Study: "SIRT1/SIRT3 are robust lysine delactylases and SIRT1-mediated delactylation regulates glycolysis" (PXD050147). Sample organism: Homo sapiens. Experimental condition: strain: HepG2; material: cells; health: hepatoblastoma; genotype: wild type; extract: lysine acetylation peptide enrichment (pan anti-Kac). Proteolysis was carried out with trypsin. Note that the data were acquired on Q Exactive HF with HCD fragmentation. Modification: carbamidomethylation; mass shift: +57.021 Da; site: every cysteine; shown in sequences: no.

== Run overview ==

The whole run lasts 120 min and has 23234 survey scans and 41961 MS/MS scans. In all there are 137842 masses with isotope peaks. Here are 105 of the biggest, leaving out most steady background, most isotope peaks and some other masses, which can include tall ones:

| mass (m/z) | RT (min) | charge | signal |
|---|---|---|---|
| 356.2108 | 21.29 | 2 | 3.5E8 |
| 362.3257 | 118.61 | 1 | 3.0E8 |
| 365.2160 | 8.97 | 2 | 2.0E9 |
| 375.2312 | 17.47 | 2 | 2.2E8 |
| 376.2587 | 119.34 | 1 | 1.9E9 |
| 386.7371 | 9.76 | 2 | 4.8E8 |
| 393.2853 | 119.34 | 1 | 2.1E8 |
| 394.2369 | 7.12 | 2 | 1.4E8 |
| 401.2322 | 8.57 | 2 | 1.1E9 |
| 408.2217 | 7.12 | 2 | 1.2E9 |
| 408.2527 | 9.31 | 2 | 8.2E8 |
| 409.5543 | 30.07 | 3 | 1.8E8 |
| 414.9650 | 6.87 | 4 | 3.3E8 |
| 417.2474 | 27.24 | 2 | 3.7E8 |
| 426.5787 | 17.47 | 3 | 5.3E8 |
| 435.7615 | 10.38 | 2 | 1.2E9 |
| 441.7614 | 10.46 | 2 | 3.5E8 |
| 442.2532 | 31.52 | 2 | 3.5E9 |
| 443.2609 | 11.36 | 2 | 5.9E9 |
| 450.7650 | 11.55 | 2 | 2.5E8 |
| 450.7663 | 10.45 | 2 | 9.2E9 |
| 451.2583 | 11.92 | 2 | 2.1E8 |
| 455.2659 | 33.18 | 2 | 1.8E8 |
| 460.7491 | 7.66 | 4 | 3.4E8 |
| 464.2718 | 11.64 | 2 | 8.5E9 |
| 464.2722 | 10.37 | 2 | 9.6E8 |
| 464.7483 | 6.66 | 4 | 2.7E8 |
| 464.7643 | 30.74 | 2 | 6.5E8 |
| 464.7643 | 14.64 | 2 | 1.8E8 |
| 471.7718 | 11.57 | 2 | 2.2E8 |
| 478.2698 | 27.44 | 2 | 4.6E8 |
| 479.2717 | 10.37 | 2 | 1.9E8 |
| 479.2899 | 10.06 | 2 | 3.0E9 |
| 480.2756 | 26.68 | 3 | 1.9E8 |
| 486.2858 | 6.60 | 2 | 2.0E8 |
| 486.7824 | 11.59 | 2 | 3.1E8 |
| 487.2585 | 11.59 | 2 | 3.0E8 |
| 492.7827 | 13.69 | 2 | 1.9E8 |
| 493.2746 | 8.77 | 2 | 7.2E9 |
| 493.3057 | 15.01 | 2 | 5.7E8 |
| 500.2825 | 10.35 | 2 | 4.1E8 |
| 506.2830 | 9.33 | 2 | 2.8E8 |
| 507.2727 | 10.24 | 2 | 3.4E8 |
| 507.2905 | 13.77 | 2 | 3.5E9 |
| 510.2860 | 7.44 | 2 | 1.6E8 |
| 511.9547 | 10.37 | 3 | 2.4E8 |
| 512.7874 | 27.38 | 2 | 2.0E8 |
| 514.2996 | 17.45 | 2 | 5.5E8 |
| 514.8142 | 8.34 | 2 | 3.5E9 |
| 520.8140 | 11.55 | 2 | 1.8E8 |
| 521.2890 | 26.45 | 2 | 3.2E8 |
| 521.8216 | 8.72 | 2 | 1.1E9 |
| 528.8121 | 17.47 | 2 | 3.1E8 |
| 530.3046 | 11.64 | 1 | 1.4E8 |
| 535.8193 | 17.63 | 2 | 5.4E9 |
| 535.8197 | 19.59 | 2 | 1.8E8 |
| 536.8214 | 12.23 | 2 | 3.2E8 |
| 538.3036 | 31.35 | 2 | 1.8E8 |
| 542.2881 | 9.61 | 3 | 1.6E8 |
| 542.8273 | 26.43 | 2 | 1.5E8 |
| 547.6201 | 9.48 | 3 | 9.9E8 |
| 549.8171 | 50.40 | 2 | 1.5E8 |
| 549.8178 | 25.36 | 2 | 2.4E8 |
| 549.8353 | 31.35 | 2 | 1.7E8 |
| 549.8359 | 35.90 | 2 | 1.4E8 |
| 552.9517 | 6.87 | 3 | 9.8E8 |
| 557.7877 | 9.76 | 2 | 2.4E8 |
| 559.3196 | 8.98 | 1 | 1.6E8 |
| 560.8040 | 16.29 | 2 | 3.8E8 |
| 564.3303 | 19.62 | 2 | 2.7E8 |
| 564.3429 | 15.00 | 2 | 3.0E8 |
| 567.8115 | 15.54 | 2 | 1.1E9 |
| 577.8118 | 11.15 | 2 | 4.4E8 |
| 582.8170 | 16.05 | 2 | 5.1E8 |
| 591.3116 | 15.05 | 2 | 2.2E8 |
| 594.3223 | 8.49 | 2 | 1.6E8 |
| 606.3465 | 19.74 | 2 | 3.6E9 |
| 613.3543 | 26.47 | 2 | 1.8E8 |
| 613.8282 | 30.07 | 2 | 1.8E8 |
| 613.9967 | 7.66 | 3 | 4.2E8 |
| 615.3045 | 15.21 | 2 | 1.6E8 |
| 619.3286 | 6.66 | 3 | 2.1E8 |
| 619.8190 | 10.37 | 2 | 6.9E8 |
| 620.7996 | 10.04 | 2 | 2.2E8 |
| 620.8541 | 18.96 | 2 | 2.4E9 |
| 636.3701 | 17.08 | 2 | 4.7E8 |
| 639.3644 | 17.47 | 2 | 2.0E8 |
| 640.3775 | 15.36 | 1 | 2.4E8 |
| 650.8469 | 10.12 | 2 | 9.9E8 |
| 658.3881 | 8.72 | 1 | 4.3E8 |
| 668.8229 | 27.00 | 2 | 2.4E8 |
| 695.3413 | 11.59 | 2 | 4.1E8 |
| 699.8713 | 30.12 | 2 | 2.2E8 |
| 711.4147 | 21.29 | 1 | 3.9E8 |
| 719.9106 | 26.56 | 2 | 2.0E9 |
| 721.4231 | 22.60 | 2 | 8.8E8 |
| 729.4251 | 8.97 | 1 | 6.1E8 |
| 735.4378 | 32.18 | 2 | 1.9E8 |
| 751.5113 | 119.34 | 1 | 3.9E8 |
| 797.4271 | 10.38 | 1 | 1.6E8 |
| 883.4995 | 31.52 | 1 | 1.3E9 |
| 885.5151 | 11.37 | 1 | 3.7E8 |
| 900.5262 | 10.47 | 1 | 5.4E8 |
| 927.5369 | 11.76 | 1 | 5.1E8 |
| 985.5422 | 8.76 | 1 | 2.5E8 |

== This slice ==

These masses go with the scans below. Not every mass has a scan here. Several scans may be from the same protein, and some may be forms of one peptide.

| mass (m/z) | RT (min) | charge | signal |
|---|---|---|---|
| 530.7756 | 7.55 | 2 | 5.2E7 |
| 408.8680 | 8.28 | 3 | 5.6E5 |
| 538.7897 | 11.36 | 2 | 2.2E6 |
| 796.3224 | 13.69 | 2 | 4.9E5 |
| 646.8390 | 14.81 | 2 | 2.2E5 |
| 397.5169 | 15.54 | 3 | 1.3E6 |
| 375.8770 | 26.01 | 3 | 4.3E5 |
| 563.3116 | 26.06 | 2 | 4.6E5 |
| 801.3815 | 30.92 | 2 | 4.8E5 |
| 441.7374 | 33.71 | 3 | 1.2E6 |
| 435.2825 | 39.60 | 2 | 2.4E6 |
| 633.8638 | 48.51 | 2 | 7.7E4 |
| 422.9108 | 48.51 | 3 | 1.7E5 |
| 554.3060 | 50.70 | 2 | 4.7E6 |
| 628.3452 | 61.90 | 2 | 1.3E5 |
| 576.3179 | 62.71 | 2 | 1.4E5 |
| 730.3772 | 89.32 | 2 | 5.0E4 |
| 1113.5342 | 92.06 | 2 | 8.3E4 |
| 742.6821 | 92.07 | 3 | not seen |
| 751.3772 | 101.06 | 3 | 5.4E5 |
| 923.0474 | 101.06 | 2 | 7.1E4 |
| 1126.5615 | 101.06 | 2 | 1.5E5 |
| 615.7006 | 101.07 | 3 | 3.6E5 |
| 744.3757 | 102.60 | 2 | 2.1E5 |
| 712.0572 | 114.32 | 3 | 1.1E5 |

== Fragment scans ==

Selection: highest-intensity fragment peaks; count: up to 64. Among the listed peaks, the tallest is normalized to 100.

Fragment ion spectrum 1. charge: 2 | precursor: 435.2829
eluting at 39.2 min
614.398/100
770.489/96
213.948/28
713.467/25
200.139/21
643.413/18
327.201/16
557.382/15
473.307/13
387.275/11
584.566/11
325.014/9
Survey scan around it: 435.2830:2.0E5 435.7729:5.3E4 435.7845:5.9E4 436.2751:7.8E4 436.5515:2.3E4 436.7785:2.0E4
Peak labels: {"327.201": "int VGK[+42.0106]", "387.275": "y3", "557.382": "y4", "614.398": "y5", "713.467": "y6", "770.489": "y7"}
Proposed sequence: VGVGK[+42.0106]VIR
Match confidence: 99%
From: Peptidyl-prolyl cis-trans isomerase FKBP3 (FKBP3, Q00688)

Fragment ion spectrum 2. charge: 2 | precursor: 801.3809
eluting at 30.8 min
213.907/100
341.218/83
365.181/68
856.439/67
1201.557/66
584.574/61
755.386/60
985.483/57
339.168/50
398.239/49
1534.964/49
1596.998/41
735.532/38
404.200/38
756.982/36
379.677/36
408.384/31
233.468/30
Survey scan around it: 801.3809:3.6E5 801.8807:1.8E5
Peak labels: {"341.218": "y3", "398.239": "y4", "755.386": "y7", "856.439": "y8", "985.483": "y9", "1201.557": "y11"}
Proposed sequence: ETK[+42.0106]SEETLDEGPPK
Match confidence: 90%
From: Peptidyl-prolyl cis-trans isomerase FKBP3 (FKBP3, Q00688)

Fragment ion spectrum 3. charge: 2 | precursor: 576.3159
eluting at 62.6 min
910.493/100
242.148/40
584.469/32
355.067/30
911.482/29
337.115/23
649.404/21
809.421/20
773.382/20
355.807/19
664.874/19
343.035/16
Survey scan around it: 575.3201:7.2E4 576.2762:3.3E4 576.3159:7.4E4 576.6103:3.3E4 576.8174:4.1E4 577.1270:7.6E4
Peak labels: {"242.148": "b2", "649.404": "y5", "809.421": "y6", "910.493": "y7"}
Proposed sequence: AK[+42.0106]TCTFILR
Match confidence: 90%
From: T-complex protein 1 subunit eta (CCT7, Q99832)

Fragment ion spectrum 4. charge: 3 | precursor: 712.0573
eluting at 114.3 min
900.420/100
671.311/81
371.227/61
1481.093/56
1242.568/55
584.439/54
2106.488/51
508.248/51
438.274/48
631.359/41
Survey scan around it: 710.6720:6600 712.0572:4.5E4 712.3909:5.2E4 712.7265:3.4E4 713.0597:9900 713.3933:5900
Peak labels: {"371.227": "int LSK[+42.0106]", "508.248": "y4", "671.311": "y5", "900.420": "y7", "1242.568": "y11"}
Proposed sequence: VVLSK[+42.0106]LPIGDVATQYFADR
Match confidence: 60%
Competing matches: anything else [40%]
From: T-complex protein 1 subunit eta (CCT7, Q99832), if the peptide is right

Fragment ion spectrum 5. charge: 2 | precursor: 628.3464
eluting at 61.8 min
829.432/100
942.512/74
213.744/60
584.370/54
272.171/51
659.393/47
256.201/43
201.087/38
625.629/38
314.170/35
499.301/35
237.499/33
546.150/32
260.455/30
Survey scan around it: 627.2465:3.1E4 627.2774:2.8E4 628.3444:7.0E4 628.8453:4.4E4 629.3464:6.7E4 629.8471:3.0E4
Peak labels: {"201.087": "b2", "272.171": "y2", "314.170": "b3", "499.301": "y4", "829.432": "y6", "942.512": "y7"}
Proposed sequence: EAIICK[+42.0106]NIPR
Match confidence: 99%
From: Isocitrate dehydrogenase [NADP] cytoplasmic (IDH1, O75874)

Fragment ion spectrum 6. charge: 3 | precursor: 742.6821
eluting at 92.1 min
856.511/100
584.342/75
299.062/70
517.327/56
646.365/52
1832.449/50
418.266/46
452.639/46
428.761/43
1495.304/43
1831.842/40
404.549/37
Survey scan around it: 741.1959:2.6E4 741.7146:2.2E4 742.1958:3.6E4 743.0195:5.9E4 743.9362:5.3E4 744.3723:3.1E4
Peak labels: {"418.266": "y3", "428.761": "y7 2+", "517.327": "y4", "646.365": "y5", "856.511": "y7"}
Proposed sequence: AANDAGYFNDEMAPIEVK[+42.0106]TK
Match confidence: 55%
Competing matches: anything else [45%]
From: 3-ketoacyl-CoA thiolase, mitochondrial (ACAA2, P42765), if the peptide is right

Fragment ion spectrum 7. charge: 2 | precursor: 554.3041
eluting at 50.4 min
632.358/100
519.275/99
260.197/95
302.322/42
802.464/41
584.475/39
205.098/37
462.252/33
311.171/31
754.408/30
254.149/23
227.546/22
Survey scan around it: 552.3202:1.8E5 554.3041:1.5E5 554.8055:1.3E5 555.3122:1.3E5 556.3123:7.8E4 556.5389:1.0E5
Peak labels: {"205.098": "b2", "260.197": "y2", "462.252": "y4", "519.275": "y5", "632.358": "y6", "802.464": "y7"}
Proposed sequence: FGTK[+42.0106]LGSDIK
Match confidence: 99%
From: 3-ketoacyl-CoA thiolase, mitochondrial (ACAA2, P42765)

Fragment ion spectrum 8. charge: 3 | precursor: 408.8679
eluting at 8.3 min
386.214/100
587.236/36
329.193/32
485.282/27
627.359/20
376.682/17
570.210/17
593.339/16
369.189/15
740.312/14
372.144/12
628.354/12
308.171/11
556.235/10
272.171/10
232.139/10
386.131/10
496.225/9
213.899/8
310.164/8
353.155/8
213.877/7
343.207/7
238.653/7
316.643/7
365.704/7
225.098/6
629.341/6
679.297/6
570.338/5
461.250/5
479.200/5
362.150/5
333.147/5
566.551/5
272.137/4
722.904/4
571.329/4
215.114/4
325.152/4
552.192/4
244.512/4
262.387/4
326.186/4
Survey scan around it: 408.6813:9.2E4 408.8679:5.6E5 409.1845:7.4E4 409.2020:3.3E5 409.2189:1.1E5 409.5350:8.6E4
Peak labels: {"215.114": "y2-NH3", "232.139": "y2", "329.193": "y3", "353.155": "b3", "362.150": "b6-NH3 2+", "369.189": "y4-NH3", "386.214": "y4", "485.282": "y5", "552.192": "b5-H2O", "570.210": "b5", "740.312": "b6"}
Proposed sequence: NTHGCK[+42.0106]VGPGR
Match confidence: 99%
From: DNA polymerase lambda (POLL, Q9UGP5)

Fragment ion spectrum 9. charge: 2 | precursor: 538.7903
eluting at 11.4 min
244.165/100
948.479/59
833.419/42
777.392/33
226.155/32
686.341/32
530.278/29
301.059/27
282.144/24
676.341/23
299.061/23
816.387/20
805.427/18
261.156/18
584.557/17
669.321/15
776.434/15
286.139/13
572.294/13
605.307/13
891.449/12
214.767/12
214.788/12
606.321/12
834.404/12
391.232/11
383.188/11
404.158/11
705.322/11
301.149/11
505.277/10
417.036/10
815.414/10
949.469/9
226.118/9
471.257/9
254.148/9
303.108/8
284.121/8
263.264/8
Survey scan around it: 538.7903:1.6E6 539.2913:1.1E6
Peak labels: {"226.155": "y2-H2O", "244.165": "y2", "284.121": "b3-NH3", "286.139": "int DK[+42.0106]", "301.149": "b3", "391.232": "y3", "471.257": "b4", "505.277": "y4", "530.278": "p-NH3 2+", "572.294": "b5", "606.321": "y5", "669.321": "b6-NH3", "686.341": "b6", "776.434": "y6", "815.414": "b7-H2O", "816.387": "b7-NH3", "833.419": "b7", "891.449": "y7", "948.479": "y8"}
Proposed sequence: KGDK[+42.0106]TNFPK
Match confidence: 99%
From: Peptidyl-prolyl cis-trans isomerase FKBP3 (FKBP3, Q00688)

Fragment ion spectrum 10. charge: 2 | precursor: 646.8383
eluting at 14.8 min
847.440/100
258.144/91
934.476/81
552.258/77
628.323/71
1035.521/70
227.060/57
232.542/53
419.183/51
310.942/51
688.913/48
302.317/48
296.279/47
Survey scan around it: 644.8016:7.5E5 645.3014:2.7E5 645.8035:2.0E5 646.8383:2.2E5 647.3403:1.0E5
Peak labels: {"258.144": "b2", "552.258": "y6", "847.440": "y9", "934.476": "y10", "1035.521": "y11"}
Proposed sequence: SK[+42.0106]TSPVVSGSSSK
Match confidence: 90%
From: Centrosomal protein of 170 kDa (CEP170, Q5SW79)

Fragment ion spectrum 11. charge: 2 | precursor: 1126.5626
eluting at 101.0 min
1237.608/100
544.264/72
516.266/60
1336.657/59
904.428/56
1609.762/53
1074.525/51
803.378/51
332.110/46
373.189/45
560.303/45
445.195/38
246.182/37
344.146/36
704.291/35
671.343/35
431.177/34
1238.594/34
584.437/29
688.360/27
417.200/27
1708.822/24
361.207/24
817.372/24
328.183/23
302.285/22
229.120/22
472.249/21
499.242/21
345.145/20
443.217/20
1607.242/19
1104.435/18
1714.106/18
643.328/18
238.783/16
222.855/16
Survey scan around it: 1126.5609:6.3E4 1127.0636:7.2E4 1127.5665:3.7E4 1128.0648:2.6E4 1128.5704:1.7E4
Peak labels: {"229.120": "int DL", "246.182": "y2", "328.183": "int DLV", "332.110": "int TDD", "344.146": "int DDL", "361.207": "y3", "373.189": "int LVC", "431.177": "b4", "445.195": "int TDDL", "472.249": "y4-NH3", "516.266": "a5", "544.264": "b5", "560.303": "y5", "643.328": "b6", "671.343": "y6-NH3", "688.360": "y6", "803.378": "y7", "904.428": "y8", "1074.525": "y9", "1237.608": "y10", "1336.657": "y11", "1609.762": "y13"}
Proposed sequence: VTDDLVCLVYK[+42.0106]TDQAQDVK
Match confidence: 99%
From: Signal recognition particle 9 kDa protein (SRP9, P49458)

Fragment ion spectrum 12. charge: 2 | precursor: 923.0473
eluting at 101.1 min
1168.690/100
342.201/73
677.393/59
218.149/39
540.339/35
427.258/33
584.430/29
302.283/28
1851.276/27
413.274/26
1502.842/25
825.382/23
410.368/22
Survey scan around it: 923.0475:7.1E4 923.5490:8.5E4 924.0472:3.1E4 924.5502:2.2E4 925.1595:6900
Peak labels: {"218.149": "y2", "342.201": "b3", "540.339": "b5", "677.393": "b6", "1168.690": "y11"}
Proposed sequence: LLDVVHPAAK[+42.0106]TLVDIAK
Match confidence: 90%
From: T-complex protein 1 subunit eta (CCT7, Q99832)

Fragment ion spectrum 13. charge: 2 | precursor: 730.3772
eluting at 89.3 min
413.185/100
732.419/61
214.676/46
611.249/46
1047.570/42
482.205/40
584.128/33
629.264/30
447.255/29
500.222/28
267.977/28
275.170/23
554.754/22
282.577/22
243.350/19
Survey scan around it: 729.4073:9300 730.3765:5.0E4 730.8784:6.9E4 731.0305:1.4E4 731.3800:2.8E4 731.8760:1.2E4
Peak labels: {"275.170": "y3", "413.185": "b3", "447.255": "y5", "482.205": "b4-H2O", "500.222": "b4", "611.249": "b5-H2O", "629.264": "b5", "732.419": "y8", "1047.570": "y11"}
Proposed sequence: [-17.0265]-QMK[+42.0106]SEVATLTAAGK
Match confidence: 90%
From: ATP synthase F(1) complex subunit gamma, mitochondrial (ATP5F1C, P36542)

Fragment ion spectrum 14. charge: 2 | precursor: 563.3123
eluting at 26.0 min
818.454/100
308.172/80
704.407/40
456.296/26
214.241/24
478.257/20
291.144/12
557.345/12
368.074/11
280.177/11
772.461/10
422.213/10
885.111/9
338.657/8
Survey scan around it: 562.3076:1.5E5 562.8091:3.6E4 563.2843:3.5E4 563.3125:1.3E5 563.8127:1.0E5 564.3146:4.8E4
Peak labels: {"280.177": "a2", "291.144": "b2-NH3", "308.172": "b2", "422.213": "b3", "456.296": "y4", "478.257": "y8 2+", "557.345": "y5", "704.407": "y6", "818.454": "y7"}
Proposed sequence: K[+42.0106]HNFTPLAR
Match confidence: 98%
From: 3-ketoacyl-CoA thiolase, mitochondrial (ACAA2, P42765)

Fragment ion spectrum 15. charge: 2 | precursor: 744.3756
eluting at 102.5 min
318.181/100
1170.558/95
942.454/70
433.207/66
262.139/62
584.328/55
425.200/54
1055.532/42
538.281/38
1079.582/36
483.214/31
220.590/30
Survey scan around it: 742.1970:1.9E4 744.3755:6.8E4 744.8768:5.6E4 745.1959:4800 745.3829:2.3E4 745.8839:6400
Peak labels: {"262.139": "y2", "318.181": "b2", "425.200": "y3", "433.207": "b3", "538.281": "y4", "942.454": "y7", "1055.532": "y8", "1170.558": "y9"}
Proposed sequence: FK[+42.0106]DIFQEIYDK
Match confidence: 95%
From: Isocitrate dehydrogenase [NADP] cytoplasmic (IDH1, O75874)

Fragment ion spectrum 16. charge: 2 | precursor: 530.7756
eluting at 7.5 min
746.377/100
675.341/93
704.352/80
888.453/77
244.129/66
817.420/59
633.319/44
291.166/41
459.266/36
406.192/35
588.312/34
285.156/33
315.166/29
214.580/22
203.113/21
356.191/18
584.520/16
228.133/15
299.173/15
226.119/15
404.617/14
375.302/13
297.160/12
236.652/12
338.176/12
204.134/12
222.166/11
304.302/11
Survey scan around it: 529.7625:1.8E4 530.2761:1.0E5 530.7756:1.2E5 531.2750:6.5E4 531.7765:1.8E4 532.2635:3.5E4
Peak labels: {"226.119": "b3-H2O", "244.129": "b3", "285.156": "int K[+42.0106]N", "297.160": "b4-H2O", "315.166": "b4", "338.176": "y5 2+", "459.266": "y3", "588.312": "y4", "675.341": "y5", "746.377": "y6", "817.420": "y7", "888.453": "y8"}
Proposed sequence: TAAAASEK[+42.0106]NR
Match confidence: 99%
From: Leydig cell tumor 10 kDa protein homolog (C19orf53, Q9UNZ5)

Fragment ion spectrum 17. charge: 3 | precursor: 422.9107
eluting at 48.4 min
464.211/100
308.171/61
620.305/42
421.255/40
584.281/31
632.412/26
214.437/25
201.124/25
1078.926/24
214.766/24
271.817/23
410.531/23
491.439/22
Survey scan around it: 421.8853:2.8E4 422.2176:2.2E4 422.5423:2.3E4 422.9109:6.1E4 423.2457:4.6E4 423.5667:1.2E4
Peak labels: {"308.171": "b2", "421.255": "b3", "464.211": "y4", "620.305": "y6"}
Proposed sequence: K[+42.0106]HLLIGVSSDR
Match confidence: 90%
From: ATP synthase F(1) complex subunit gamma, mitochondrial (ATP5F1C, P36542)

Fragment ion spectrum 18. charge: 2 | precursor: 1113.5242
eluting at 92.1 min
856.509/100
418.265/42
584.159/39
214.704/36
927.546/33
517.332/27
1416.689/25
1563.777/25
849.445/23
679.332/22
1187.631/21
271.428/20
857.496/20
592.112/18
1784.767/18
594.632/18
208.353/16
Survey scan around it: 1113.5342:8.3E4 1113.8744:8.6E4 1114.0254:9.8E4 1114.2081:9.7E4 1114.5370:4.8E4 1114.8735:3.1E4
Peak labels: {"418.265": "y3", "517.332": "y4", "856.509": "y7", "927.546": "y8", "1187.631": "y10", "1416.689": "y12", "1563.777": "y13"}
Proposed sequence: AANDAGYFNDEMAPIEVK[+42.0106]TK
Match confidence: 90%
From: 3-ketoacyl-CoA thiolase, mitochondrial (ACAA2, P42765)

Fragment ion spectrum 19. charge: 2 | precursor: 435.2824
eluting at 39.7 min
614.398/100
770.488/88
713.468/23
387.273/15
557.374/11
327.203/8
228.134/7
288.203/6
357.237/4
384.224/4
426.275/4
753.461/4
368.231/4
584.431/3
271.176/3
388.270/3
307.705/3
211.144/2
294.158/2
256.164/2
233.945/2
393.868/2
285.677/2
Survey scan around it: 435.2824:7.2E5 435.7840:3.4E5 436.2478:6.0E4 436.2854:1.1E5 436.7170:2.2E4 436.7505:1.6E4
The same precursor as scan 1. Shared peaks include that scan's y3, y4, y5, y6 and y7.
Peak labels: {"228.134": "int GK[+42.0106]", "256.164": "b3", "271.176": "y2-NH3", "288.203": "y2", "307.705": "y5 2+", "327.203": "int VGK[+42.0106]", "357.237": "y6 2+", "384.224": "int GVGK[+42.0106]", "387.273": "y3", "426.275": "p-H2O 2+", "557.374": "y4", "614.398": "y5", "713.468": "y6", "753.461": "y7-NH3", "770.488": "y7"}
Proposed sequence: VGVGK[+42.0106]VIR
Match confidence: 99%
From: Peptidyl-prolyl cis-trans isomerase FKBP3 (FKBP3, Q00688)

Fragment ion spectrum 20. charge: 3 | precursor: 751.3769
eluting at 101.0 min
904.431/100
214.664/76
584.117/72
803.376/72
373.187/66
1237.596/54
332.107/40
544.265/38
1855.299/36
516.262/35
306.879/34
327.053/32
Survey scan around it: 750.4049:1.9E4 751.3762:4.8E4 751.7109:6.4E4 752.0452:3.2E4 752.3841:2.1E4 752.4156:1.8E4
Same neutral mass as scan 11, in a different charge state and at about the same time. Recurring here: that scan's b5, y8 and y10.
Peak labels: {"332.107": "int TDD", "544.265": "b5", "803.376": "b7", "904.431": "y8", "1237.596": "y10"}
Proposed sequence: VTDDLVCLVYK[+42.0106]TDQAQDVK
Match confidence: 60%
Competing matches: anything else [40%]
From: Signal recognition particle 9 kDa protein (SRP9, P49458), if the peptide is right

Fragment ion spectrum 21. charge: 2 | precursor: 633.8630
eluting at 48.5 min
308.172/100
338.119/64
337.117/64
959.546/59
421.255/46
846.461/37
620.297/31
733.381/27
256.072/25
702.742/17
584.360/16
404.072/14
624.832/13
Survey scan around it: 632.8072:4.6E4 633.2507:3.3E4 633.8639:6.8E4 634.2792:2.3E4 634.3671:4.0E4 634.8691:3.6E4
Same neutral mass as scan 17, in a different charge state and at about the same time. The peaks in common include scan 17's b2, b3 and y6.
Peak labels: {"308.172": "b2", "421.255": "b3", "620.297": "y6", "733.381": "y7", "846.461": "y8", "959.546": "y9"}
Proposed sequence: K[+42.0106]HLLIGVSSDR
Match confidence: 90%
From: ATP synthase F(1) complex subunit gamma, mitochondrial (ATP5F1C, P36542)

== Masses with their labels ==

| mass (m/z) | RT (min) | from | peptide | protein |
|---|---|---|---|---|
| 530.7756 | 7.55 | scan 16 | TAAAASEK[+42.0106]NR | C19orf53 |
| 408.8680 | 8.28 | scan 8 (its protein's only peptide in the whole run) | NTHGCK[+42.0106]VGPGR | POLL (rests on one peptide) |
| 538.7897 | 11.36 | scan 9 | KGDK[+42.0106]TNFPK | FKBP3 |
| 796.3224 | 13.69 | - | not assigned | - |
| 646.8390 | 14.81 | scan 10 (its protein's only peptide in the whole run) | SK[+42.0106]TSPVVSGSSSK | CEP170 (rests on one peptide) |
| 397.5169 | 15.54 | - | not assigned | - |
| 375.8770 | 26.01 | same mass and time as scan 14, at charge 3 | K[+42.0106]HNFTPLAR | ACAA2 |
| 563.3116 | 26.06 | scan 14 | K[+42.0106]HNFTPLAR | ACAA2 |
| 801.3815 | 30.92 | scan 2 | ETK[+42.0106]SEETLDEGPPK | FKBP3 |
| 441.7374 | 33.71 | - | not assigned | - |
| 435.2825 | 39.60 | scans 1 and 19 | VGVGK[+42.0106]VIR | FKBP3 |
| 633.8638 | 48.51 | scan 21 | K[+42.0106]HLLIGVSSDR | ATP5F1C |
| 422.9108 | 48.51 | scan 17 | K[+42.0106]HLLIGVSSDR | ATP5F1C |
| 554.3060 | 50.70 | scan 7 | FGTK[+42.0106]LGSDIK | ACAA2 |
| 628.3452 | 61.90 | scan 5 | EAIICK[+42.0106]NIPR | IDH1 |
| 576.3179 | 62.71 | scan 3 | AK[+42.0106]TCTFILR | CCT7 |
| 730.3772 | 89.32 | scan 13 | [-17.0265]-QMK[+42.0106]SEVATLTAAGK | ATP5F1C |
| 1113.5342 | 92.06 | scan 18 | AANDAGYFNDEMAPIEVK[+42.0106]TK | ACAA2 |
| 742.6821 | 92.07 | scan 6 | AANDAGYFNDEMAPIEVK[+42.0106]TK (uncertain) | ACAA2, if the peptide is right |
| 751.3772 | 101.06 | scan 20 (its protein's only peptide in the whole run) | VTDDLVCLVYK[+42.0106]TDQAQDVK (uncertain) | SRP9, if the peptide is right (rests on one peptide) |
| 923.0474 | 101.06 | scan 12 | LLDVVHPAAK[+42.0106]TLVDIAK | CCT7 |
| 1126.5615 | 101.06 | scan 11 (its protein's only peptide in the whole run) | VTDDLVCLVYK[+42.0106]TDQAQDVK | SRP9 (rests on one peptide) |
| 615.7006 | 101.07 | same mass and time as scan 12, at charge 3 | LLDVVHPAAK[+42.0106]TLVDIAK | CCT7 |
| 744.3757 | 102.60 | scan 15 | FK[+42.0106]DIFQEIYDK | IDH1 |
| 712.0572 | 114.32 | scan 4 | VVLSK[+42.0106]LPIGDVATQYFADR (uncertain) | CCT7, if the peptide is right |

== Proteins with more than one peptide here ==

- Scans 1, 2, 9 and 19: 3 peptides of Peptidyl-prolyl cis-trans isomerase FKBP3 (FKBP3, Q00688). These scans cover residues 97-110, 118-126 and 166-173 of its 224 residues.
- Scans 3 and 12: 2 peptides of T-complex protein 1 subunit eta (CCT7, Q99832). These scans cover residues 68-84 and 367-375 of its 543 residues. Scan 4 may belong here too.
- Scans 5 and 15: 2 peptides of Isocitrate dehydrogenase [NADP] cytoplasmic (IDH1, O75874). These scans cover residues 110-119 and 223-233 of its 414 residues.
- Scans 7, 14 and 18: 3 peptides of 3-ketoacyl-CoA thiolase, mitochondrial (ACAA2, P42765). These scans cover residues 134-143, 192-211 and 270-278 of its 397 residues. Scan 6 may belong here too.
- Scans 13, 17 and 21: 2 peptides of ATP synthase F(1) complex subunit gamma, mitochondrial (ATP5F1C, P36542). These scans cover residues 90-100 and 113-126 of its 298 residues.